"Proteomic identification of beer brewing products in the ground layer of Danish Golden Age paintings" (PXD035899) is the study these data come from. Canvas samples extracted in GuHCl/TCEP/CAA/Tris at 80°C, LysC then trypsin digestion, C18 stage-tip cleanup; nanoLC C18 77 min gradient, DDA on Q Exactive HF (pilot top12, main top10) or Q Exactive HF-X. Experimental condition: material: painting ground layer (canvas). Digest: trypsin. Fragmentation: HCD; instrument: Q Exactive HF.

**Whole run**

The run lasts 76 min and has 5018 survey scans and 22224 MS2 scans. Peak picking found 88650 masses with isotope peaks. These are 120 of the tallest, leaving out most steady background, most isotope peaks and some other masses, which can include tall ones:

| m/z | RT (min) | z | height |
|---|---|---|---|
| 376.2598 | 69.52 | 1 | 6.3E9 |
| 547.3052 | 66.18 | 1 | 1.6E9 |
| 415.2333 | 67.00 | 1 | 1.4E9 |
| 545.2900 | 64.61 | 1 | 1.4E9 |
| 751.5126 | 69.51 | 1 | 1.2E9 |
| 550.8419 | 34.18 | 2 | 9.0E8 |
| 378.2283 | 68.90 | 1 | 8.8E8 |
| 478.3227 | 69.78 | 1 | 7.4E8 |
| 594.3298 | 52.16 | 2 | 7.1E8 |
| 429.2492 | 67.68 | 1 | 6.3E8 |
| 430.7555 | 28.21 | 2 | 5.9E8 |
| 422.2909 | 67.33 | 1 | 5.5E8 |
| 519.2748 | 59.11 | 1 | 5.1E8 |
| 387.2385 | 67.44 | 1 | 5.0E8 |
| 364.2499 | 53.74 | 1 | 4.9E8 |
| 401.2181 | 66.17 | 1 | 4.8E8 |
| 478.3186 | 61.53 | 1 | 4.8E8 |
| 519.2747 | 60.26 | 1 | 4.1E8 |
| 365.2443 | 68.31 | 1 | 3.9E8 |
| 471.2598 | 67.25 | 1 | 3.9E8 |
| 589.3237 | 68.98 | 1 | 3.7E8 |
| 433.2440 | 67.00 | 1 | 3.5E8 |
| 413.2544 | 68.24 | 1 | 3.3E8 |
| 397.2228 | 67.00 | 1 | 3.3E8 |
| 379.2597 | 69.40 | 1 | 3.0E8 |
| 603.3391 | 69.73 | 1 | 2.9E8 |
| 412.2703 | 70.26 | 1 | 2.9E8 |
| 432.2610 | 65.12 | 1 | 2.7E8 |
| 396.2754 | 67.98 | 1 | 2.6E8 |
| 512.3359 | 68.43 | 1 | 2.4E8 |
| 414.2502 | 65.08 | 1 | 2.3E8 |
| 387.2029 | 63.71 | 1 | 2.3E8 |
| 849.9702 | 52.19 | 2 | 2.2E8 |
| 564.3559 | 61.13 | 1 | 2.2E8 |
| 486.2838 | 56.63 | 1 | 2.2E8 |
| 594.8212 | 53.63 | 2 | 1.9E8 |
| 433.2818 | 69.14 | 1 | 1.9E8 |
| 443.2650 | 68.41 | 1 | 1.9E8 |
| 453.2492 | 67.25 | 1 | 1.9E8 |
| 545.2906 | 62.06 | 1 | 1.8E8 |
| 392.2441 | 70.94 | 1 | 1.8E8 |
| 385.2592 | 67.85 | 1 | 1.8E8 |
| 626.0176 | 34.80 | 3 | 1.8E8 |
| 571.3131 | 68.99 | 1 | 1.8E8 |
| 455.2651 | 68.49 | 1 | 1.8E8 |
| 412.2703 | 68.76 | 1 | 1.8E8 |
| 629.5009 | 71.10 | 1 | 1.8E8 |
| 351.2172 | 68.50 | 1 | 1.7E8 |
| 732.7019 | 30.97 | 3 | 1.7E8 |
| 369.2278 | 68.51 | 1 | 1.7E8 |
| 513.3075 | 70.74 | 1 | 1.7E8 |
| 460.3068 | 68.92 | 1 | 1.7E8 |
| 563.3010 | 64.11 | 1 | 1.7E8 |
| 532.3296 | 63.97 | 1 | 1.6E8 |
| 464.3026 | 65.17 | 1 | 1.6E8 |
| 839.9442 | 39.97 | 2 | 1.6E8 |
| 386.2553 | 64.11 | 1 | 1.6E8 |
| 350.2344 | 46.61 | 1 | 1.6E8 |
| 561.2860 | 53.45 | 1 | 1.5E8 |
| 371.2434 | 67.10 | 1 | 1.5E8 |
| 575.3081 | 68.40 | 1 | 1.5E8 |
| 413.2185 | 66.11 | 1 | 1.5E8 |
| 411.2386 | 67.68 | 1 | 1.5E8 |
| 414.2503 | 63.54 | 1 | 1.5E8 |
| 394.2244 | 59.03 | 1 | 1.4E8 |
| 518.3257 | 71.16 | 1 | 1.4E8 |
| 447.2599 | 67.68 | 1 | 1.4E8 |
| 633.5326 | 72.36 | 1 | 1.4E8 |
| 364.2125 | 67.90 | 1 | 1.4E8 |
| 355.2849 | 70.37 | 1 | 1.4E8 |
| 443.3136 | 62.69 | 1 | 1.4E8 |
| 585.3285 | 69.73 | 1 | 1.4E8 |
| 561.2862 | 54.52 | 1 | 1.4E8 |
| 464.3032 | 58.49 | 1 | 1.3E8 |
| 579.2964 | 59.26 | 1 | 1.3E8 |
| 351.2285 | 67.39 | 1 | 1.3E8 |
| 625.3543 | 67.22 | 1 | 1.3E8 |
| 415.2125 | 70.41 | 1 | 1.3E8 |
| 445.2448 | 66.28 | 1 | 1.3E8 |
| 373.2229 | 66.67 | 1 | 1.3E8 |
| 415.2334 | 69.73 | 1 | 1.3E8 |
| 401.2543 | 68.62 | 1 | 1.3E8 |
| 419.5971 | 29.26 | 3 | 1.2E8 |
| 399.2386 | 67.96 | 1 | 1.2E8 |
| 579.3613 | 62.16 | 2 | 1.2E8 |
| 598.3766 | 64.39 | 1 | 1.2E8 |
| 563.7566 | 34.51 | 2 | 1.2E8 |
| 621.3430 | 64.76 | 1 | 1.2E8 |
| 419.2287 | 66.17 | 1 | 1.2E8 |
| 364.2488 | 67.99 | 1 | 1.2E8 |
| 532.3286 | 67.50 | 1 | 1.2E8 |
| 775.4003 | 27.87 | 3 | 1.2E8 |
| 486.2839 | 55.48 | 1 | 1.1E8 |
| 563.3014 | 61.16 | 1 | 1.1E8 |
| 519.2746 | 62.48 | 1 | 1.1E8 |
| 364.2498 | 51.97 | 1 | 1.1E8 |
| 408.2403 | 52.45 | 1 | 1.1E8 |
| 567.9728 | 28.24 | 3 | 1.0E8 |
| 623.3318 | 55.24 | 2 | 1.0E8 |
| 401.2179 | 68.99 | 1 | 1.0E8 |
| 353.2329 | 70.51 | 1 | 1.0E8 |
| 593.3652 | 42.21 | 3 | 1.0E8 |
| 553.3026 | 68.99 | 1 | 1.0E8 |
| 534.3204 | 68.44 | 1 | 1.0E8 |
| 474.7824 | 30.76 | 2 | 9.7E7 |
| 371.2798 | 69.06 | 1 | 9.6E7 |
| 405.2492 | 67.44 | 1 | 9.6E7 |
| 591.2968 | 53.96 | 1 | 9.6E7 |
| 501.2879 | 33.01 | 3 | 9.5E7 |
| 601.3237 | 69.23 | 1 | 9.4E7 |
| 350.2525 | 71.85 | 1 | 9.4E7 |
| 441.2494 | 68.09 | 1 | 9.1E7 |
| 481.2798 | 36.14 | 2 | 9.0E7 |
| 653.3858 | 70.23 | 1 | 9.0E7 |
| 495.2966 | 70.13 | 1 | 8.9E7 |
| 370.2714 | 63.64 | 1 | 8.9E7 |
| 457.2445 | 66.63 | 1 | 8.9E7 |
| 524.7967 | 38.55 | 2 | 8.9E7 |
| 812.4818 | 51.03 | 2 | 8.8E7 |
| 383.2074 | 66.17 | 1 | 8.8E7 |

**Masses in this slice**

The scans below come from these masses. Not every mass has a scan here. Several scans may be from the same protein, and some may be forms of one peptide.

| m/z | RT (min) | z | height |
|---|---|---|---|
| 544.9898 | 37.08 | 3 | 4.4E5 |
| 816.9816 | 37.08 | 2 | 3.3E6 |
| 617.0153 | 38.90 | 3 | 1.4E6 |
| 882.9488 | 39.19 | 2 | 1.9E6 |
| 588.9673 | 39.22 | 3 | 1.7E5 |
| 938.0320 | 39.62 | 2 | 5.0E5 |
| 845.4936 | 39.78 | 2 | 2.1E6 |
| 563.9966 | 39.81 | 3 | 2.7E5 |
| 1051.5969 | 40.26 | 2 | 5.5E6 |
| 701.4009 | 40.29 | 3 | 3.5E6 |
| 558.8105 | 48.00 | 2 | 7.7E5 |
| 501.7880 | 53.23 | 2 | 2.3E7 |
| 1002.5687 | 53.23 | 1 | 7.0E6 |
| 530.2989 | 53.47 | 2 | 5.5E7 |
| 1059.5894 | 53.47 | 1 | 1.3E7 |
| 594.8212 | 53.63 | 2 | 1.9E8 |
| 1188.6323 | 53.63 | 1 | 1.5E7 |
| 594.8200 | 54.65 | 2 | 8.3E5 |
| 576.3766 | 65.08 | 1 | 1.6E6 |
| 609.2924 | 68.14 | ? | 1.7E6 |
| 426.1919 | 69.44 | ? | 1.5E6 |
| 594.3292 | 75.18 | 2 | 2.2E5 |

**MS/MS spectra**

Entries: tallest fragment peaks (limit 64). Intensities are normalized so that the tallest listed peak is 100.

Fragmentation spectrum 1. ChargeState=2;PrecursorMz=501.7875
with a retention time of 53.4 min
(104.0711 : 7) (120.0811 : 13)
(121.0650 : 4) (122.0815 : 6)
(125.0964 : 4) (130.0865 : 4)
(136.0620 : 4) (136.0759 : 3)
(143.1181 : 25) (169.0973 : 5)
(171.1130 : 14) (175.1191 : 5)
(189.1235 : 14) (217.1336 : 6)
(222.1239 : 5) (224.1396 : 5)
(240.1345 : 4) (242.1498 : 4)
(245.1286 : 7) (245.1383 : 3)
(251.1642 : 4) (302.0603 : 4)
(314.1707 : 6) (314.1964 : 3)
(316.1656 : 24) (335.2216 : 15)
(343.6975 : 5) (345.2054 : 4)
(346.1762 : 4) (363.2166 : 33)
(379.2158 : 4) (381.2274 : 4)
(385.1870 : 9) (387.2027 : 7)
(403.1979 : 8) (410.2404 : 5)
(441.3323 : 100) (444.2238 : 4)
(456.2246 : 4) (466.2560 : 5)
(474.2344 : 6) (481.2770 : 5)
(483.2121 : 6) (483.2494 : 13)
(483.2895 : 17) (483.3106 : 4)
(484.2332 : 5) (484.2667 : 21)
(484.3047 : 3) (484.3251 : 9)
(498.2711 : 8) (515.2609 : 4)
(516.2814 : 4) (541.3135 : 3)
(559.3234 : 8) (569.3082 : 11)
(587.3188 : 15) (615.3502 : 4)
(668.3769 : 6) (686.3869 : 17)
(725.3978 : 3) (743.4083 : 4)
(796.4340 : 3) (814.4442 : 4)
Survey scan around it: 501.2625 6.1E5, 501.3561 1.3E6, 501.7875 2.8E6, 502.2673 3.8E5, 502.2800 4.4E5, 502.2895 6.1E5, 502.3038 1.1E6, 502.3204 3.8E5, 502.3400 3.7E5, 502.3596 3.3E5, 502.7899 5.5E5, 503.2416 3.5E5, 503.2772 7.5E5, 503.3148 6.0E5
Fragment ions: {"immonium F": 120.0811, "b2": 169.0973, "y2-H2O": 171.1130, "y2": 189.1235, "int. AGI": 242.1498, "b3": 316.1656, "b4": 387.2027, "int. PFAS": 403.1979, "b5-H2O": 456.2246, "b5": 474.2344, "int. PFASI": 516.2814, "a6": 559.3234, "b6-H2O": 569.3082, "b6": 587.3188, "int. PFASIV": 615.3502, "b7-H2O": 668.3769, "b7": 686.3869, "b9-H2O": 796.4340, "b9": 814.4442}
Top candidate: APFASIVAGIG
ID confidence: very strong, 98%
Also possible: -
Protein: Gamma-gliadin (R9XWC4, Triticum aestivum)

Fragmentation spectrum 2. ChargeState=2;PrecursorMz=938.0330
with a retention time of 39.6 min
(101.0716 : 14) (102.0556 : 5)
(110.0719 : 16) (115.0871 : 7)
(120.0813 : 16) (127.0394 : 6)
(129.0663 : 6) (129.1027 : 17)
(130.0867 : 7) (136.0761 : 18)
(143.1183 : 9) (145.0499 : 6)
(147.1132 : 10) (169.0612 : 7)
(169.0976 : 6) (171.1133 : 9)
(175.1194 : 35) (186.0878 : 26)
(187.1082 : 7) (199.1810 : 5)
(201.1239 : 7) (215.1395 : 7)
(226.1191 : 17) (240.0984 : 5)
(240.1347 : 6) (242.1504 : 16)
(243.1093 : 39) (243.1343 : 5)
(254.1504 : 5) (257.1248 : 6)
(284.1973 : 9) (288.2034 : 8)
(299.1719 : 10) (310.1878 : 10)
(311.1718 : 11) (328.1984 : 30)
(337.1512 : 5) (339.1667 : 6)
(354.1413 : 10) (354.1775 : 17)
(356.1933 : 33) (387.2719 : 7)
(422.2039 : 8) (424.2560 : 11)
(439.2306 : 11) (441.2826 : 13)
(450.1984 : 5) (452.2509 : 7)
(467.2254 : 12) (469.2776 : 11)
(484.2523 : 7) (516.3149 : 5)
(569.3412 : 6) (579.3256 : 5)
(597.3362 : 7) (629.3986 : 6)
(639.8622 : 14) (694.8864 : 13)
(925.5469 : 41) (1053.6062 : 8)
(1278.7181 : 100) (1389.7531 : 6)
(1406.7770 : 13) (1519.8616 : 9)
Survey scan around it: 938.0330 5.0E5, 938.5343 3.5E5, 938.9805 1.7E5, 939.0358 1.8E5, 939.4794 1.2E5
Fragment ions: {"immonium Q": 101.0716, "immonium E": 102.0556, "int. GI-CO": 143.1183, "b2-NH3": 169.0612, "int. PA": 169.0976, "int. GI": 171.1133, "y1": 175.1194, "b2": 186.0878, "int. LE-CO": 215.1395, "int. QP": 226.1191, "int. IQ": 242.1504, "b3": 243.1093, "int. LE": 243.1343, "int. QQ": 257.1248, "int. GII": 284.1973, "y2": 288.2034, "int. QGI": 299.1719, "a4": 328.1984, "b4-NH3": 339.1667, "int. QPQ": 354.1775, "b4": 356.1933, "y3": 387.2719, "a5": 441.2826, "b5-NH3": 452.2509, "b5": 469.2776, "y4": 516.3149, "a6": 569.3412, "b6-H2O": 579.3256, "b6": 597.3362, "y5": 629.3986, "y11++": 639.8622, "y12-H2O++": 694.8864, "y8": 925.5469, "y9": 1053.6062, "y11": 1278.7181, "y12-NH3": 1389.7531, "y12": 1406.7770, "y13": 1519.8616}
Top candidate: GQGIIQPQQPAQLEVIR
ID confidence: very strong, 99%
Also possible: -
Protein: Gamma-gliadin (R9XWC4, Triticum aestivum)

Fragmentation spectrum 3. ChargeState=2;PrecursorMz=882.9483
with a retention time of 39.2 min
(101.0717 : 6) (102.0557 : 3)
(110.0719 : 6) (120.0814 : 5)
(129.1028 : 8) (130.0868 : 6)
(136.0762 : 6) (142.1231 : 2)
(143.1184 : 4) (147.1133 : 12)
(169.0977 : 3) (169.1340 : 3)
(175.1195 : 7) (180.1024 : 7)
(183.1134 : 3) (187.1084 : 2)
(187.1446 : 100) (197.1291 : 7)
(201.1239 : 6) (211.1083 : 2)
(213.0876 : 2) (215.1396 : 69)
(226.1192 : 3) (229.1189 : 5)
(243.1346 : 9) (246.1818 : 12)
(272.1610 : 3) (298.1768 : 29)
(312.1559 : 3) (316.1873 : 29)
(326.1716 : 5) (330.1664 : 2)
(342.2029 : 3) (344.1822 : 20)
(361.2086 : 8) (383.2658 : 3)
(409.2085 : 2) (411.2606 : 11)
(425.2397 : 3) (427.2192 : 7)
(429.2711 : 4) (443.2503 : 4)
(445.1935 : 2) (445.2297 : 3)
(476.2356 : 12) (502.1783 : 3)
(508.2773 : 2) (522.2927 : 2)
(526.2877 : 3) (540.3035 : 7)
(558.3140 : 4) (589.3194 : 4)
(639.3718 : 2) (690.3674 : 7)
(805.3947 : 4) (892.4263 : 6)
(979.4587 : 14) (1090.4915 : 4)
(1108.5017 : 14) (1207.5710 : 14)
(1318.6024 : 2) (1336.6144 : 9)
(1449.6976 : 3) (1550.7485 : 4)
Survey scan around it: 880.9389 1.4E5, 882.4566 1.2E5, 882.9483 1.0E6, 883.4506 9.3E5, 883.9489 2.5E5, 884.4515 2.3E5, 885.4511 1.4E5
Fragment ions: {"immonium E": 102.0557, "y1-H2O": 129.1028, "y1-NH3": 130.0868, "y1": 147.1133, "a2": 187.1446, "b2-H2O": 197.1291, "int. EV-CO": 201.1239, "int. EV-H2O": 211.1083, "b2": 215.1396, "int. EV": 229.1189, "int. LE": 243.1346, "y2": 246.1818, "b3-H2O": 298.1768, "int. DTI-H2O": 312.1559, "b3": 316.1873, "int. DTI": 330.1664, "int. LEV": 342.2029, "y3-NH3": 344.1822, "y3": 361.2086, "b4-H2O": 411.2606, "b4": 429.2711, "int. TLEV": 443.2503, "int. EVES": 445.1935, "y4": 476.2356, "b5-H2O": 540.3035, "b5": 558.3140, "y5": 589.3194, "b6-H2O": 639.3718, "y6": 690.3674, "y7": 805.3947, "y8": 892.4263, "y9": 979.4587, "y10-H2O": 1090.4915, "y10": 1108.5017, "y11": 1207.5710, "y12-H2O": 1318.6024, "y12": 1336.6144, "y13": 1449.6976, "y14": 1550.7485}
Top candidate: TITLEVESSDTIDDVK
ID confidence: very strong, 99%
Also possible: -
Protein: Ubiquitin-like domain-containing protein (A0A3B6B3W7, Triticum aestivum)

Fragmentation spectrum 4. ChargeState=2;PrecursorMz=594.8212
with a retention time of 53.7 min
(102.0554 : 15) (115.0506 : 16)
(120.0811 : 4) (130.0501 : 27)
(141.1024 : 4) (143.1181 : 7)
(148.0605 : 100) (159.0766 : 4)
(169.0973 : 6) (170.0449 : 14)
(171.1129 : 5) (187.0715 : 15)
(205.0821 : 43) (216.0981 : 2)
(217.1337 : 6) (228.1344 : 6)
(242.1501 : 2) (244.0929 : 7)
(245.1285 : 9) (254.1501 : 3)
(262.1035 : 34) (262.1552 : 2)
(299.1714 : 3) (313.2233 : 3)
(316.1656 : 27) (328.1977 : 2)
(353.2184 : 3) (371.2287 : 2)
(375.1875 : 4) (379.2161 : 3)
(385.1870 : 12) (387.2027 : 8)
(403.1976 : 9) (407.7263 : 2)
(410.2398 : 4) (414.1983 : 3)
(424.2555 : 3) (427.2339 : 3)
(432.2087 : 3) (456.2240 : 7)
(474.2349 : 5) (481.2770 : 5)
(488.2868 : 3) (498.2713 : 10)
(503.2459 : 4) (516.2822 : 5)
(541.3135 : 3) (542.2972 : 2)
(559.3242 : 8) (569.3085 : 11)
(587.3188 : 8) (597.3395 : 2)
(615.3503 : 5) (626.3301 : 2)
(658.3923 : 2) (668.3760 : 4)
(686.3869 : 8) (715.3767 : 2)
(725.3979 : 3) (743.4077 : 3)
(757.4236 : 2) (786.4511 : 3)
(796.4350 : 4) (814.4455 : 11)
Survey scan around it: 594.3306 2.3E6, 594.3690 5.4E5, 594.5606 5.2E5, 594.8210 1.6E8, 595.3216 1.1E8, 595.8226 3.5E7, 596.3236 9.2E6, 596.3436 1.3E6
Against scan 1, this peptide measures about 186.07 Da heavier. The peaks in common include that scan's b2, b3, b4, b5, b6, b7 and b9. Shifted by that mass: that scan's y2 to 375.1875 (y4 here).
Fragment ions: {"int. GG": 115.0506, "immonium F": 120.0811, "y1-H2O": 130.0501, "a2": 141.1024, "int. VA-CO": 143.1181, "y1": 148.0605, "int. AS": 159.0766, "b2": 169.0973, "int. VA": 171.1129, "y2-H2O": 187.0715, "y2": 205.0821, "int. PF-CO": 217.1337, "int. VAG": 228.1344, "int. AGI": 242.1501, "y3-H2O": 244.0929, "int. PF": 245.1285, "y3": 262.1035, "int. AGIG": 299.1714, "b3": 316.1656, "int. ASIV": 371.2287, "y4": 375.1875, "b4": 387.2027, "int. PFAS": 403.1976, "y5": 432.2087, "b5-H2O": 456.2240, "b5": 474.2349, "y6": 503.2459, "int. PFASI": 516.2822, "a6": 559.3242, "b6-H2O": 569.3085, "b6": 587.3188, "int. PFASIV": 615.3503, "a7": 658.3923, "b7-H2O": 668.3760, "b7": 686.3869, "b8": 757.4236, "a9": 786.4511, "b9-H2O": 796.4350, "b9": 814.4455}
Top candidate: APFASIVAGIGGQ(+0.98)
ID confidence: very strong, 99%
Also possible: -
Protein: Gamma-gliadin (R9XWC4, Triticum aestivum)

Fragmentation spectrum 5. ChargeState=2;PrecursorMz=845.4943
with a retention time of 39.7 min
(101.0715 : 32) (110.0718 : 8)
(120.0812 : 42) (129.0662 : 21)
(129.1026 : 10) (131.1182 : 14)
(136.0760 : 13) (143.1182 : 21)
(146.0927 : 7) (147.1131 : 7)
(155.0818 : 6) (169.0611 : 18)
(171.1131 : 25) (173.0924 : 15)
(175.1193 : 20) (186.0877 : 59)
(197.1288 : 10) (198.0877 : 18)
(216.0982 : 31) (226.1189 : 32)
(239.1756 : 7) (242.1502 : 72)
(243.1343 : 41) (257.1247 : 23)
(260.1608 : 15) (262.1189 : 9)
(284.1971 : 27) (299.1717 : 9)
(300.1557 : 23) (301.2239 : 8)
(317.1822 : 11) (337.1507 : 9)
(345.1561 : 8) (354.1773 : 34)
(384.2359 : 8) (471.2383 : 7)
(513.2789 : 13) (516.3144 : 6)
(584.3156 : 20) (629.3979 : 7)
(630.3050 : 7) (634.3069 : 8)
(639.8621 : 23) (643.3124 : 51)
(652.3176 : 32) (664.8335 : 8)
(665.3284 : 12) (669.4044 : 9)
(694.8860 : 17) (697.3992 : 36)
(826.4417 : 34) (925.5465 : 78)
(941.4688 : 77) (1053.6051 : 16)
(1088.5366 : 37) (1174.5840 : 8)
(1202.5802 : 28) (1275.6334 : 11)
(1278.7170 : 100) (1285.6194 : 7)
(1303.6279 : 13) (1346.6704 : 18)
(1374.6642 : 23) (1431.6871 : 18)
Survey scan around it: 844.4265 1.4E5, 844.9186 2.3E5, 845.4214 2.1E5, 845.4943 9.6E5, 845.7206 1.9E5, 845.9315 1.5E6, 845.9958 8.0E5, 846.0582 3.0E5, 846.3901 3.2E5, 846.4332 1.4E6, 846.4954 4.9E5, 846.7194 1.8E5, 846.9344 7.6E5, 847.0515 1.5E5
Relative to scan 2, this peptide measures about 185.08 Da lighter. The peaks in common include that scan's y1, y4, y5, y8, y9, y11 and y11++. Moved by the same mass: scan 2's b4 to 171.1131 (b2 here), b5 to 284.1971 (b3 here).
Fragment ions: {"immonium Q": 101.0715, "a2": 143.1182, "b2": 171.1131, "y1": 175.1193, "b3": 284.1971, "int. QPQ": 354.1773, "y4": 516.3144, "y5": 629.3979, "y11++": 639.8621, "y12-H2O++": 694.8860, "y8": 925.5465, "y9": 1053.6051, "y11": 1278.7170}
Top candidate: GIIQPQQPAQLEVIR
ID confidence: very strong, 99%
Also possible: -
Protein: Gamma-gliadin (R9XWC4, Triticum aestivum)

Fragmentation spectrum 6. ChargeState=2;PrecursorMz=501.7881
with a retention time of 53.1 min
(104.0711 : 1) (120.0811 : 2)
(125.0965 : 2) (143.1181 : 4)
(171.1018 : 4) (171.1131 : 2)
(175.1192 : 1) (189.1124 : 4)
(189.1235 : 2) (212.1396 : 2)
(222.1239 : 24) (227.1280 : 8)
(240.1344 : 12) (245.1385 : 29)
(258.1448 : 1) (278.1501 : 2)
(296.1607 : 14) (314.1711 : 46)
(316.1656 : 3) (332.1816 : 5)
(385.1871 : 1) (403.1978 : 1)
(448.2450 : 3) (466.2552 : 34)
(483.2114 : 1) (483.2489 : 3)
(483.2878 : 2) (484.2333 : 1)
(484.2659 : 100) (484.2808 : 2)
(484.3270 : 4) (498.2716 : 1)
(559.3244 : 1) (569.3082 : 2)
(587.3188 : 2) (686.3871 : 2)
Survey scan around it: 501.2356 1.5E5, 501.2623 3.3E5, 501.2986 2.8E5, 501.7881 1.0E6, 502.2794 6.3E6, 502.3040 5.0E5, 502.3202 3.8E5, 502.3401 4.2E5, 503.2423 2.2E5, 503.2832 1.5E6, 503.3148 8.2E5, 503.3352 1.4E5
The same precursor as scan 1 and at about the same time. The peaks in common include scan 1's b3, b6, b7 and y2.
Fragment ions: {"immonium F": 120.0811, "y2-H2O": 171.1131, "y2": 189.1235, "b3": 316.1656, "a6": 559.3244, "b6-H2O": 569.3082, "b6": 587.3188, "b7": 686.3871}
Top candidate: APFASIVAGIG
ID confidence: moderate, 80%
Also possible: -
Protein: Gamma-gliadin (R9XWC4, Triticum aestivum), if the peptide is right

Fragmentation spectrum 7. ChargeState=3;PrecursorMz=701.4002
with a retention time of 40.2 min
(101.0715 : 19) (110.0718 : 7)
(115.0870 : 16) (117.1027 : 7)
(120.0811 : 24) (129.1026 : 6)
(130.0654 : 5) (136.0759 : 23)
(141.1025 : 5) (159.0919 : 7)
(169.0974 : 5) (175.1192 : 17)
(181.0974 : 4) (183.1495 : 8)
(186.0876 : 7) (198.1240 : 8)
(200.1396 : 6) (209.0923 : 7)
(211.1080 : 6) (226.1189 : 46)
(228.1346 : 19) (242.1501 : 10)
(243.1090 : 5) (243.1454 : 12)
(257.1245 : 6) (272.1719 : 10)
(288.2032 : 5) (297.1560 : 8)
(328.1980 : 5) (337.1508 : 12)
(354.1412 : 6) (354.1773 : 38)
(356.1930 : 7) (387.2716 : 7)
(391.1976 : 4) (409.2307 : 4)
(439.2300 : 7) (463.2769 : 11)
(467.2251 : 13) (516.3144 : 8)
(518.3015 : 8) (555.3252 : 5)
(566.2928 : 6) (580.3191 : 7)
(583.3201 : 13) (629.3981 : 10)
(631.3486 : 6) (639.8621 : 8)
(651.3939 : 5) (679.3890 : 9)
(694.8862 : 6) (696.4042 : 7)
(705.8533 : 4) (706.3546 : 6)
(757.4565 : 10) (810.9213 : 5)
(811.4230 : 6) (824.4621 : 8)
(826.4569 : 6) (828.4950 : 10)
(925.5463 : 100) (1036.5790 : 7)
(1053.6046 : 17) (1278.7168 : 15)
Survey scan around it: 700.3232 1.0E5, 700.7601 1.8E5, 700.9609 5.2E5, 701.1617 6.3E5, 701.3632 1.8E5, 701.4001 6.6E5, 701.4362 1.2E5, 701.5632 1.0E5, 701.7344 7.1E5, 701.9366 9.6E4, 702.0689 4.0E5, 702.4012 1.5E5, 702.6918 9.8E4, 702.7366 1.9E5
Relative to scan 2, this peptide measures about 227.13 Da heavier. Shared peaks include scan 2's y2, y3, y4, y5, y8, y9, y11 and y11++. Moved by the same mass: that scan's b4 to 583.3201 (b6 here), b5 to 696.4042 (b7 here), b6 to 824.4621 (b8 here).
Fragment ions: {"immonium Q": 101.0715, "int. PA-CO": 141.1025, "int. PA": 169.0974, "y1": 175.1192, "int. QG": 186.0876, "int. QP-CO": 198.1240, "a2": 200.1396, "b2-NH3": 211.1080, "int. QP": 226.1189, "b2": 228.1346, "int. IQ": 242.1501, "int. GQG": 243.1090, "int. QQ": 257.1245, "y2": 288.2032, "int. QPA": 297.1560, "int. QPQ": 354.1773, "int. GQGI": 356.1930, "y3": 387.2716, "y8++": 463.2769, "y4": 516.3144, "y9-H2O++": 518.3015, "a6": 555.3252, "b6-NH3": 566.2928, "b6": 583.3201, "y5": 629.3981, "y11-NH3++": 631.3486, "y11++": 639.8621, "y12-H2O++": 694.8862, "b7": 696.4042, "y6": 757.4565, "b8": 824.4621, "y7": 828.4950, "y8": 925.5463, "y9-NH3": 1036.5790, "y9": 1053.6046, "y11": 1278.7168}
Top candidate: VQGQGIIQPQQPAQLEVIR
ID confidence: very strong, 99%
Also possible: -
Protein: Gamma-gliadin (R9XWC4, Triticum aestivum)

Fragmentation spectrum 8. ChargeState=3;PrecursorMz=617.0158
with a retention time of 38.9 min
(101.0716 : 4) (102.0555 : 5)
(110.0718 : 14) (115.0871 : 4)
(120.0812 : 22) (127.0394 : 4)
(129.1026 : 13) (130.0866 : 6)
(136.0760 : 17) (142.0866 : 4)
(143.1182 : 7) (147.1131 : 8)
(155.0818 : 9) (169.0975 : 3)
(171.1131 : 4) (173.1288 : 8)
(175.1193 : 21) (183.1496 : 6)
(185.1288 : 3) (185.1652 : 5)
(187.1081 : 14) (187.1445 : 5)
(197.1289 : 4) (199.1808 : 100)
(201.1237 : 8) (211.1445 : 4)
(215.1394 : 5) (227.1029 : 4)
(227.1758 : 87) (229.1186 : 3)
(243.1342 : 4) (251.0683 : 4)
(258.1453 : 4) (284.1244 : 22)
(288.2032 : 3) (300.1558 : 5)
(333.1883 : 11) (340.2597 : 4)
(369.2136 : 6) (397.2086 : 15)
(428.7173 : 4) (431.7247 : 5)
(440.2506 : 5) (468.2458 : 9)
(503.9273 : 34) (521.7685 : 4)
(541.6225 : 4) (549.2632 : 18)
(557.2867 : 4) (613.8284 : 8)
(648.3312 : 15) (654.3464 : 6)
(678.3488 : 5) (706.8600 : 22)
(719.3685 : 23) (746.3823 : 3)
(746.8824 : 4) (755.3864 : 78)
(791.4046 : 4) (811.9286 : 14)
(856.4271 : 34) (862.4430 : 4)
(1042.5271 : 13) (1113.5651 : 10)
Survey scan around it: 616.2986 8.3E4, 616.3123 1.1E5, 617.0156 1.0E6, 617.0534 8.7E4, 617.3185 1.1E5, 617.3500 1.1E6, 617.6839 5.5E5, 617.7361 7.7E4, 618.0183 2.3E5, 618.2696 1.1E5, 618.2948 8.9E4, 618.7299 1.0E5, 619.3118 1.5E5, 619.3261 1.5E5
Fragment ions: {"immonium E": 102.0555, "immonium H": 110.0718, "int. AV-CO": 143.1182, "int. PG": 155.0818, "int. VS-H2O": 169.0975, "int. AV": 171.1131, "y1": 175.1193, "int. LP-CO": 183.1496, "int. LA": 185.1288, "int. VS": 187.1081, "a2": 199.1808, "int. LP": 211.1445, "int. EL-CO": 215.1394, "b2": 227.1758, "int. EL": 243.1342, "int. AK(+58.01)": 258.1453, "int. PGE": 284.1244, "int. GEL": 300.1558, "y3": 333.1883, "b3": 340.2597, "int. LPGE": 397.2086, "y8++": 428.7173, "int. PGELA": 468.2458, "y14+++": 503.9273, "y9++": 521.7685, "y15+++": 541.6225, "y5": 549.2632, "y10++": 557.2867, "y11++": 613.8284, "y6": 648.3312, "int. PGELAK(+58.01)": 654.3464, "y12++": 678.3488, "y13++": 706.8600, "y7": 719.3685, "y14-H2O++": 746.3823, "y14-H2O++ isotope": 746.8824, "y14++": 755.3864, "y15++": 811.9286, "y8": 856.4271, "y9": 1042.5271, "y10": 1113.5651}
Top candidate: LILPGELAK(+58.01)HAVSEGTR
ID confidence: moderate, 75%
Also possible: -
Protein: Histone H2B.2 (HTB2, P02294, Saccharomyces cerevisiae) (or a close relative), if the peptide is right

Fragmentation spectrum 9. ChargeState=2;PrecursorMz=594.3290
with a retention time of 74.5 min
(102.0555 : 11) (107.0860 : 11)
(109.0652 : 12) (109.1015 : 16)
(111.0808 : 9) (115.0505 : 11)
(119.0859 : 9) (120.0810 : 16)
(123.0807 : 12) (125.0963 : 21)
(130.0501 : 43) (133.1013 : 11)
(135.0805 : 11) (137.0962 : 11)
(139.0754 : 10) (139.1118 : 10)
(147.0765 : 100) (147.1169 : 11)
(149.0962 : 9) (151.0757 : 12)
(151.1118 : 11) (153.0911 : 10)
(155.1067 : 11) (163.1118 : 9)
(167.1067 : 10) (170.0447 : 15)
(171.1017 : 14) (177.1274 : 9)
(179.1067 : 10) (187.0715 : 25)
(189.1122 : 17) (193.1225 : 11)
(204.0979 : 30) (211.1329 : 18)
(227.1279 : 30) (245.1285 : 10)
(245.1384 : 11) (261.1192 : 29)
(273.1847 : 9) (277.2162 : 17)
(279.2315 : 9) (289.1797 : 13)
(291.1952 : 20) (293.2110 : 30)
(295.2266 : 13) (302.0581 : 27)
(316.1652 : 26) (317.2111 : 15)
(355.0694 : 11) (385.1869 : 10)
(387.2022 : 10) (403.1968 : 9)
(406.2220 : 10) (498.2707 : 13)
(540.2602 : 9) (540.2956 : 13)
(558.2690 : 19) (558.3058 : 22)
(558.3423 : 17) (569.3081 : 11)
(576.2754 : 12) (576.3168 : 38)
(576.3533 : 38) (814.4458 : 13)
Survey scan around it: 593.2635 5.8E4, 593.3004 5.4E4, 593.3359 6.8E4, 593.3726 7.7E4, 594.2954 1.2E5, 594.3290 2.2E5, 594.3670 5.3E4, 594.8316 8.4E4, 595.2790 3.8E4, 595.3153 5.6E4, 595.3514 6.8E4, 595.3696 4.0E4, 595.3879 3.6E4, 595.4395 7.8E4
Against scan 4, this peptide measures about 0.98 Da lighter. The peaks in common include scan 4's b3, b4 and b9. Moved by the same mass: that scan's y1 to 147.0765, y2 to 204.0979, y3 to 261.1192.
Fragment ions: {"immonium F": 120.0810, "y1-NH3": 130.0501, "y1": 147.0765, "y2-NH3": 187.0715, "y2": 204.0979, "y3": 261.1192, "b3": 316.1652, "b4": 387.2022, "int. PFAS": 403.1968, "b6-H2O": 569.3081, "b9": 814.4458}
Top candidate: APFASIVAGIGGQ
ID confidence: very strong, 99%
Also possible: -
Protein: Gamma-gliadin (R9XWC4, Triticum aestivum)

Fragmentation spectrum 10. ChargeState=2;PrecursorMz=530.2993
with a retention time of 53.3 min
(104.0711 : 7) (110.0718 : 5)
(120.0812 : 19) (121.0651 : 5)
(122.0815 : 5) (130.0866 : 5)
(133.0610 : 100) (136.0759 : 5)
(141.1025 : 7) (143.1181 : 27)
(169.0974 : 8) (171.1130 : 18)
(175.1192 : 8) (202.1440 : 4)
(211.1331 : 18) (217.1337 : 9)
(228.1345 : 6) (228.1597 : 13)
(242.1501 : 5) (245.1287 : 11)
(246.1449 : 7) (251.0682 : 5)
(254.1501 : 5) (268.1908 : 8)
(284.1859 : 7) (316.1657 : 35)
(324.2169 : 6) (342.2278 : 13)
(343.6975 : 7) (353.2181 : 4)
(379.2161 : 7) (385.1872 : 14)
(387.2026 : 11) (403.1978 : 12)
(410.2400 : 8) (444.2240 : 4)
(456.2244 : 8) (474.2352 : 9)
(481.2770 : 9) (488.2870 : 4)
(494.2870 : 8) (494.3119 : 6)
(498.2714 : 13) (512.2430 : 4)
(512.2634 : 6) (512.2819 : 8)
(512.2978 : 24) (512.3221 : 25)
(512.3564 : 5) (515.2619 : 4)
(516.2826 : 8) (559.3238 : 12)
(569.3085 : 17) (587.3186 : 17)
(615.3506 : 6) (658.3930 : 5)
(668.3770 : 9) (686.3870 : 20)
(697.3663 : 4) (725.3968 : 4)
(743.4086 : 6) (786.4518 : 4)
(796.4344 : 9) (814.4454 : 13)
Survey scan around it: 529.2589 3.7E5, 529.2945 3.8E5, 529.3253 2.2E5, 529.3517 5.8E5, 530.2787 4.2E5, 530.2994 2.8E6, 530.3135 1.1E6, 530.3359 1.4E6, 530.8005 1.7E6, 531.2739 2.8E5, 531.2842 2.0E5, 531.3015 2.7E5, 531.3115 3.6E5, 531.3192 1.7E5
Compared with scan 1, this peptide measures about 57.02 Da heavier. Recurring here: scan 1's b2, b3, b4, b5, b6, b7 and b9. Moved by the same mass: scan 1's y2 to 246.1449 (y3 here).
Fragment ions: {"immonium F": 120.0812, "y2": 133.0610, "a2": 141.1025, "int. VA-CO": 143.1181, "b2": 169.0974, "int. VA": 171.1130, "int. PF-CO": 217.1337, "y3-H2O": 228.1345, "int. AGI": 242.1501, "int. PF": 245.1287, "y3": 246.1449, "b3": 316.1657, "b4": 387.2026, "int. PFAS": 403.1978, "b5-H2O": 456.2244, "b5": 474.2352, "int. PFASI": 516.2826, "a6": 559.3238, "b6-H2O": 569.3085, "b6": 587.3186, "int. PFASIV": 615.3506, "a7": 658.3930, "b7-H2O": 668.3770, "b7": 686.3870, "a9": 786.4518, "b9-H2O": 796.4344, "b9": 814.4454}
Top candidate: APFASIVAGIGG
ID confidence: very strong, 98%
Also possible: -
Protein: Gamma-gliadin (R9XWC4, Triticum aestivum)

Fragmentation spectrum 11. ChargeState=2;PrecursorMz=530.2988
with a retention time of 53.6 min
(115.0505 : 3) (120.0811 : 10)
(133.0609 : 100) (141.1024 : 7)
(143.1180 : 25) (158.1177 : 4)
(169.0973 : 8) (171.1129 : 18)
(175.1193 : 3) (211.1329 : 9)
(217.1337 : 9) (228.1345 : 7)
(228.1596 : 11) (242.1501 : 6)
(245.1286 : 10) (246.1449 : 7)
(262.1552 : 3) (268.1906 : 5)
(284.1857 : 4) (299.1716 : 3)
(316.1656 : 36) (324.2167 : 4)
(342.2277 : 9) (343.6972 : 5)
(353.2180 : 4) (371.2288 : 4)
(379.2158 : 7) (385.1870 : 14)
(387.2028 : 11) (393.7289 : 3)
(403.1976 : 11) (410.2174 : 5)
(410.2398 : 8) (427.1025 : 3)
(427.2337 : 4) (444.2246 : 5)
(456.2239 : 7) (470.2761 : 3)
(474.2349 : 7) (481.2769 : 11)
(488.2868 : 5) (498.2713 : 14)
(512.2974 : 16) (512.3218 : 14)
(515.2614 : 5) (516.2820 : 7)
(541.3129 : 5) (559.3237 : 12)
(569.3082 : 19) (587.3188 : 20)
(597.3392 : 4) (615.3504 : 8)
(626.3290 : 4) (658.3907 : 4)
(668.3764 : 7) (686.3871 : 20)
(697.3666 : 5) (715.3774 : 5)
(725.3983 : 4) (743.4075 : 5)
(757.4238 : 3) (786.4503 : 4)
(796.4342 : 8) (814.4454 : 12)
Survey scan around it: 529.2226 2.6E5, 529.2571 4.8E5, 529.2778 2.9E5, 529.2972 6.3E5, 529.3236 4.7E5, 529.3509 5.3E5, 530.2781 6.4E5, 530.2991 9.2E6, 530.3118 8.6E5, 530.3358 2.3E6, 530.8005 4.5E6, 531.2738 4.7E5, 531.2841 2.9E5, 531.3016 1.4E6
Same precursor as scan 10 and at about the same time. The peaks in common include that scan's b3, b4, b5, b6, b7, b9, y2 and y3.
Fragment ions: {"y2-H2O": 115.0505, "immonium F": 120.0811, "y2": 133.0609, "a2": 141.1024, "int. VA-CO": 143.1180, "b2": 169.0973, "int. VA": 171.1129, "int. PF-CO": 217.1337, "y3-H2O": 228.1345, "int. AGI": 242.1501, "int. PF": 245.1286, "y3": 246.1449, "int. AGIG": 299.1716, "b3": 316.1656, "int. ASIV": 371.2288, "b4": 387.2028, "int. PFAS": 403.1976, "b5-H2O": 456.2239, "b5": 474.2349, "int. PFASI": 516.2820, "a6": 559.3237, "b6-H2O": 569.3082, "b6": 587.3188, "int. PFASIV": 615.3504, "a7": 658.3907, "b7-H2O": 668.3764, "b7": 686.3871, "b8": 757.4238, "a9": 786.4503, "b9-H2O": 796.4342, "b9": 814.4454}
Top candidate: APFASIVAGIGG
ID confidence: very strong, 99%
Also possible: -
Protein: Gamma-gliadin (R9XWC4, Triticum aestivum)

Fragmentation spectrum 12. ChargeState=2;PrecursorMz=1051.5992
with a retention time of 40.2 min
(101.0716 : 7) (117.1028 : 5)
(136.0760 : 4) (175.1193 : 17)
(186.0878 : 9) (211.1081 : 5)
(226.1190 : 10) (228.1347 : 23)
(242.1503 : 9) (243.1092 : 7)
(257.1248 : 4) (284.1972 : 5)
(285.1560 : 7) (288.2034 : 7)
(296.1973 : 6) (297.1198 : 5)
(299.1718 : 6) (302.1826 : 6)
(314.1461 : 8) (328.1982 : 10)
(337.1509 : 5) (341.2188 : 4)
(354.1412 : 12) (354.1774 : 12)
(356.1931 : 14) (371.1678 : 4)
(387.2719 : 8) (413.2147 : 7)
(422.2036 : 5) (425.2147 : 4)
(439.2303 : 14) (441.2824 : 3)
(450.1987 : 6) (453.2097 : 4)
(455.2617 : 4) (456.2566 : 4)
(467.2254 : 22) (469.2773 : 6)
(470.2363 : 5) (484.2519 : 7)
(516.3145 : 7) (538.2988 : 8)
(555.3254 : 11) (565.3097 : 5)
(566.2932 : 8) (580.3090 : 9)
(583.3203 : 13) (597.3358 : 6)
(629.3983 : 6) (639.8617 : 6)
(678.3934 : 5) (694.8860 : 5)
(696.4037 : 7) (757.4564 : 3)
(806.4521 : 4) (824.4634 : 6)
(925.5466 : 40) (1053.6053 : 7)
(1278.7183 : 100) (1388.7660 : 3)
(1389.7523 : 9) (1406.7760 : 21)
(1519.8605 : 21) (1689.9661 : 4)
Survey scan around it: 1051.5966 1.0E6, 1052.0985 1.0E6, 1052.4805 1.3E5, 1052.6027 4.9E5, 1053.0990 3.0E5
The same neutral mass as scan 7, at another charge and at about the same time. Recurring here: scan 7's y3, y4, y5, y6, y8, y9, y11 and y11++.
Fragment ions: {"immonium Q": 101.0716, "y1": 175.1193, "int. QG": 186.0878, "b2-NH3": 211.1081, "int. QP": 226.1190, "b2": 228.1347, "int. IQ": 242.1503, "int. GQG": 243.1092, "int. QQ": 257.1248, "int. GII": 284.1972, "b3": 285.1560, "y2": 288.2034, "int. QGI": 299.1718, "int. QGQ": 314.1461, "int. QPQ": 354.1774, "int. GQGI": 356.1931, "int. QGQG": 371.1678, "y3": 387.2719, "b4": 413.2147, "int. QQPA": 425.2147, "b5-NH3": 453.2097, "b5": 470.2363, "y4": 516.3145, "a6": 555.3254, "b6-H2O": 565.3097, "b6-NH3": 566.2932, "b6": 583.3203, "y5": 629.3983, "y11++": 639.8617, "b7-H2O": 678.3934, "y12-H2O++": 694.8860, "b7": 696.4037, "y6": 757.4564, "b8-H2O": 806.4521, "b8": 824.4634, "y8": 925.5466, "y9": 1053.6053, "y11": 1278.7183, "y12-H2O": 1388.7660, "y12-NH3": 1389.7523, "y12": 1406.7760, "y13": 1519.8605, "y15": 1689.9661}
Top candidate: VQGQGIIQPQQPAQLEVIR
ID confidence: very strong, 99%
Also possible: -
Protein: Gamma-gliadin (R9XWC4, Triticum aestivum)

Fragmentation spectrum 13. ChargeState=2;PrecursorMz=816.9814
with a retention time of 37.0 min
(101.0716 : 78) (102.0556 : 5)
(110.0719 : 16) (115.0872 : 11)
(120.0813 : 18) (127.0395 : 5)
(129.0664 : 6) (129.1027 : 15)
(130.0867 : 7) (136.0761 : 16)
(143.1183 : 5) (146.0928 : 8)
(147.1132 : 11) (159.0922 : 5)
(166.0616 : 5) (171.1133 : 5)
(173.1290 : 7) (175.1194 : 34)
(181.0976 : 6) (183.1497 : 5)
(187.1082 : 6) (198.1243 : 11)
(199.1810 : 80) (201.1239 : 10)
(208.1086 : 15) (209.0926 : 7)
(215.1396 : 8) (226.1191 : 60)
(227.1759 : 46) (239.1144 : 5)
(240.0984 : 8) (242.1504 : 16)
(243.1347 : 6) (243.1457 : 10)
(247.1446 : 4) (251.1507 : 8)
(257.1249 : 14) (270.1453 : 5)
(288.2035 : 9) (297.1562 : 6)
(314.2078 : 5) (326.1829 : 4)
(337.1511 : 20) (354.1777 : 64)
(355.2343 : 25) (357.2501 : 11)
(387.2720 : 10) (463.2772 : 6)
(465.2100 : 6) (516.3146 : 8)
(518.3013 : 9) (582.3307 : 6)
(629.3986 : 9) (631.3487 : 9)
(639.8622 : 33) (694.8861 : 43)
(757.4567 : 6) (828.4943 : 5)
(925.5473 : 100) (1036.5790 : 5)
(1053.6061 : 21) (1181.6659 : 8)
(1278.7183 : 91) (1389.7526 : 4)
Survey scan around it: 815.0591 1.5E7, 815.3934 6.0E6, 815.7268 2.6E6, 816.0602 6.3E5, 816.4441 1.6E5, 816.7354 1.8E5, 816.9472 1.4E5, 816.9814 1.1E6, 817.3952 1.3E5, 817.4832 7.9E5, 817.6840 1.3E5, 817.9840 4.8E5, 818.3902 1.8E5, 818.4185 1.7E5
Compared with scan 5, this peptide measures about 57.03 Da lighter. The peaks in common include that scan's y1, y4, y5, y8, y9, y11 and y11++. Shifted by that mass: that scan's b3 to 227.1759 (b2 here).
Fragment ions: {"immonium Q": 101.0716, "immonium E": 102.0556, "y1": 175.1194, "int. QP-CO": 198.1243, "a2": 199.1810, "int. LE-CO": 215.1396, "int. QP": 226.1191, "b2": 227.1759, "int. IQ": 242.1504, "int. LE": 243.1347, "int. QQ": 257.1249, "y2": 288.2035, "int. QPA": 297.1562, "int. QPQ": 354.1777, "b3": 355.2343, "y3": 387.2720, "y8++": 463.2772, "y4": 516.3146, "y9-H2O++": 518.3013, "y10-H2O++": 582.3307, "y5": 629.3986, "y11-NH3++": 631.3487, "y11++": 639.8622, "y12-H2O++": 694.8861, "y6": 757.4567, "y7": 828.4943, "y8": 925.5473, "y9-NH3": 1036.5790, "y9": 1053.6061, "y10": 1181.6659, "y11": 1278.7183, "y12-NH3": 1389.7526}
Top candidate: IIQPQQPAQLEVIR
ID confidence: very strong, 99%
Also possible: -
Protein: Gamma-gliadin (R9XWC4, Triticum aestivum)

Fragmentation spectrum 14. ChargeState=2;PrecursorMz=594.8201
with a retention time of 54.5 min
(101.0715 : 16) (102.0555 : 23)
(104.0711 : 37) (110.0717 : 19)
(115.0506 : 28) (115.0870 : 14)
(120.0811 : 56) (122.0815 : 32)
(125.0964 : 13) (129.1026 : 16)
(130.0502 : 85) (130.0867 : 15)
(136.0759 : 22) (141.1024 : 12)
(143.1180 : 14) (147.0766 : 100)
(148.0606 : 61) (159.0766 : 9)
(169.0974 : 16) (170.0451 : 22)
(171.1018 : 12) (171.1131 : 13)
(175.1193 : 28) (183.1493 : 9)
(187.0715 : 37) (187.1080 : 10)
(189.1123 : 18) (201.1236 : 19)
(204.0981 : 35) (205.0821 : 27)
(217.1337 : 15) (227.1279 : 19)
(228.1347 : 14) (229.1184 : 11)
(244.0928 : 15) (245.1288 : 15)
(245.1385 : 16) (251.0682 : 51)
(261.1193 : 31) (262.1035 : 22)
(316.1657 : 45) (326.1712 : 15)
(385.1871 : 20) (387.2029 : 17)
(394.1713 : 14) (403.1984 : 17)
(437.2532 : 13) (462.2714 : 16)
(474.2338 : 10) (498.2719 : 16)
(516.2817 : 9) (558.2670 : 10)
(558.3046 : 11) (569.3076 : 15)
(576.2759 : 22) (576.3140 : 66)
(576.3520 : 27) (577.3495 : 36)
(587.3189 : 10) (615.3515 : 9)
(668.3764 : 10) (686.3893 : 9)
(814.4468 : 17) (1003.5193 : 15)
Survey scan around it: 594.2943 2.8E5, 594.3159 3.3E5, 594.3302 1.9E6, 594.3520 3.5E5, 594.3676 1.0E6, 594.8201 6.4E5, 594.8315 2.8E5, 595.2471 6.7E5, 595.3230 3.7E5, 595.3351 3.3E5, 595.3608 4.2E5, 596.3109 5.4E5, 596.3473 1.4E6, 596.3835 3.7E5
Same precursor as scan 4. Recurring here: that scan's b4, b5, b6, b7, b9, y1, y2 and y3.
Fragment ions: {"immonium F": 120.0811, "y1-H2O": 130.0502, "a2": 141.1024, "y1": 148.0606, "b2": 169.0974, "y2-H2O": 187.0715, "y2": 205.0821, "int. VAG": 228.1347, "y3-H2O": 244.0928, "y3": 262.1035, "b3": 316.1657, "b4": 387.2029, "int. PFAS": 403.1984, "b5": 474.2338, "int. PFASI": 516.2817, "b6-H2O": 569.3076, "b6": 587.3189, "int. PFASIV": 615.3515, "b7-H2O": 668.3764, "b7": 686.3893, "b9": 814.4468, "y11-NH3": 1003.5193}
Top candidate: APFASIVAGIGGQ(+0.98)
ID confidence: very strong, 98%
Also possible: -
Protein: Gamma-gliadin (R9XWC4, Triticum aestivum)

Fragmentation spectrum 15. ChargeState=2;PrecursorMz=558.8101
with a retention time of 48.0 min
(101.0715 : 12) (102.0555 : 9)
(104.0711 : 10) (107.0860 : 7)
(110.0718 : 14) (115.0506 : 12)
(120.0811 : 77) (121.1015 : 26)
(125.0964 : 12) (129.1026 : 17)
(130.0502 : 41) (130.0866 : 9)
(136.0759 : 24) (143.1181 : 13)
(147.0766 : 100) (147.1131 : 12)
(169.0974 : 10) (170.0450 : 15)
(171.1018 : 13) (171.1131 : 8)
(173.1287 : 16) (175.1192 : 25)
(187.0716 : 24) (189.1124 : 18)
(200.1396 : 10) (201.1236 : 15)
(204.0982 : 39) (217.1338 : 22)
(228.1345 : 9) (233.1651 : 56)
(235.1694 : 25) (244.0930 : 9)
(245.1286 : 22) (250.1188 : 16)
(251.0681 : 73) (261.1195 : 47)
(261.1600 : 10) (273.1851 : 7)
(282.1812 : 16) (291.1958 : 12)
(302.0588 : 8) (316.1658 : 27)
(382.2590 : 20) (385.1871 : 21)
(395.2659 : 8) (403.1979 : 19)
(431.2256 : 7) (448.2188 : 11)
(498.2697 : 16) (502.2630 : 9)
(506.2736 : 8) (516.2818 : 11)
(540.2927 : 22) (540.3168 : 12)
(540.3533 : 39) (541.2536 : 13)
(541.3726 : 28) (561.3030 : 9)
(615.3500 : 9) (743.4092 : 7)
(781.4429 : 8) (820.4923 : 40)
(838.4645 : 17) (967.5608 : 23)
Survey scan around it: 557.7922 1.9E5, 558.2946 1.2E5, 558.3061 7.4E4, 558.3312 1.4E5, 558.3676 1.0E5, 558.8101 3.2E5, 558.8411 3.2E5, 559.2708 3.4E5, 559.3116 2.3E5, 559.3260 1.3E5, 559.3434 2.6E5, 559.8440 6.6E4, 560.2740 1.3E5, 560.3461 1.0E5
Compared with scan 9, the neutral mass is about 71.04 Da lighter. Recurring here: that scan's y1, y2 and y3. Shifted by that mass: scan 9's b3 to 245.1286 (b2 here), b4 to 316.1658 (b3 here), b9 to 743.4092 (b8 here).
Fragment ions: {"immonium Q": 101.0715, "immonium F": 120.0811, "y1-NH3": 130.0502, "y1": 147.0766, "y2-NH3": 187.0716, "y2": 204.0982, "a2": 217.1338, "int. VAG": 228.1345, "y3-NH3": 244.0930, "b2": 245.1286, "y3": 261.1195, "b3": 316.1658, "b4-H2O": 385.1871, "b4": 403.1979, "y5": 431.2256, "b5-H2O": 498.2697, "y6": 502.2630, "b5": 516.2818, "b6": 615.3500, "b8": 743.4092}
Top candidate: PFASIVAGIGGQ
ID confidence: very strong, 99%
Also possible: -
Protein: Gamma-gliadin (R9XWC4, Triticum aestivum)

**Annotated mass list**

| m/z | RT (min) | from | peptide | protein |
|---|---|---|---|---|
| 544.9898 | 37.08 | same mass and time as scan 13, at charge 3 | IIQPQQPAQLEVIR | Gamma-gliadin (R9XWC4) |
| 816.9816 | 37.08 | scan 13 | IIQPQQPAQLEVIR | Gamma-gliadin (R9XWC4) |
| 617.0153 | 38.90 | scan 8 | LILPGELAK(+58.01)HAVSEGTR (uncertain) | HTB2 (or a close relative), if the peptide is right |
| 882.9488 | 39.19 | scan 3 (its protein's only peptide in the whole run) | TITLEVESSDTIDDVK | Ubiquitin-like domain-containing protein (A0A3B6B3W7) (rests on one peptide) |
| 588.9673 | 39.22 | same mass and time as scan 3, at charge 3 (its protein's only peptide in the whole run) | TITLEVESSDTIDDVK | Ubiquitin-like domain-containing protein (A0A3B6B3W7) (rests on one peptide) |
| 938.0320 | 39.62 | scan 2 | GQGIIQPQQPAQLEVIR | Gamma-gliadin (R9XWC4) |
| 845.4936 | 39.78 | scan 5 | GIIQPQQPAQLEVIR | Gamma-gliadin (R9XWC4) |
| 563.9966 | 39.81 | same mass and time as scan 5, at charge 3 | GIIQPQQPAQLEVIR | Gamma-gliadin (R9XWC4) |
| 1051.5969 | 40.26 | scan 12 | VQGQGIIQPQQPAQLEVIR | Gamma-gliadin (R9XWC4) |
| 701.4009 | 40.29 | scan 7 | VQGQGIIQPQQPAQLEVIR | Gamma-gliadin (R9XWC4) |
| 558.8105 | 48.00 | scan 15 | PFASIVAGIGGQ | Gamma-gliadin (R9XWC4) |
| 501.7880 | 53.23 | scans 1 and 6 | APFASIVAGIG | Gamma-gliadin (R9XWC4) |
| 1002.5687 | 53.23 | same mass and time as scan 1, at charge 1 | APFASIVAGIG | Gamma-gliadin (R9XWC4) |
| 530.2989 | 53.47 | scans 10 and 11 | APFASIVAGIGG | Gamma-gliadin (R9XWC4) |
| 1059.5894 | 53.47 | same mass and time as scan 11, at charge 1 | APFASIVAGIGG | Gamma-gliadin (R9XWC4) |
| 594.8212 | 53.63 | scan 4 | APFASIVAGIGGQ(+0.98) | Gamma-gliadin (R9XWC4) |
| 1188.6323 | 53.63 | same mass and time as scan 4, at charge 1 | APFASIVAGIGGQ(+0.98) | Gamma-gliadin (R9XWC4) |
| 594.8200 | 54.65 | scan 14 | APFASIVAGIGGQ(+0.98) | Gamma-gliadin (R9XWC4) |
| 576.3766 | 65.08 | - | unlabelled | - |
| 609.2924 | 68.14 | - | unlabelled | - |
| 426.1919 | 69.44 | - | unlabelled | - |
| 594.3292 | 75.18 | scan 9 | APFASIVAGIGGQ | Gamma-gliadin (R9XWC4) |

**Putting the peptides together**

- Scans 1, 2, 4, 5, 7, 9, 10, 11, 12, 13, 14 and 15: 8 peptides of Gamma-gliadin (R9XWC4, Triticum aestivum). These scans cover residues 274-292 and 316-328 of its 328 residues. Scan 6 may belong here too.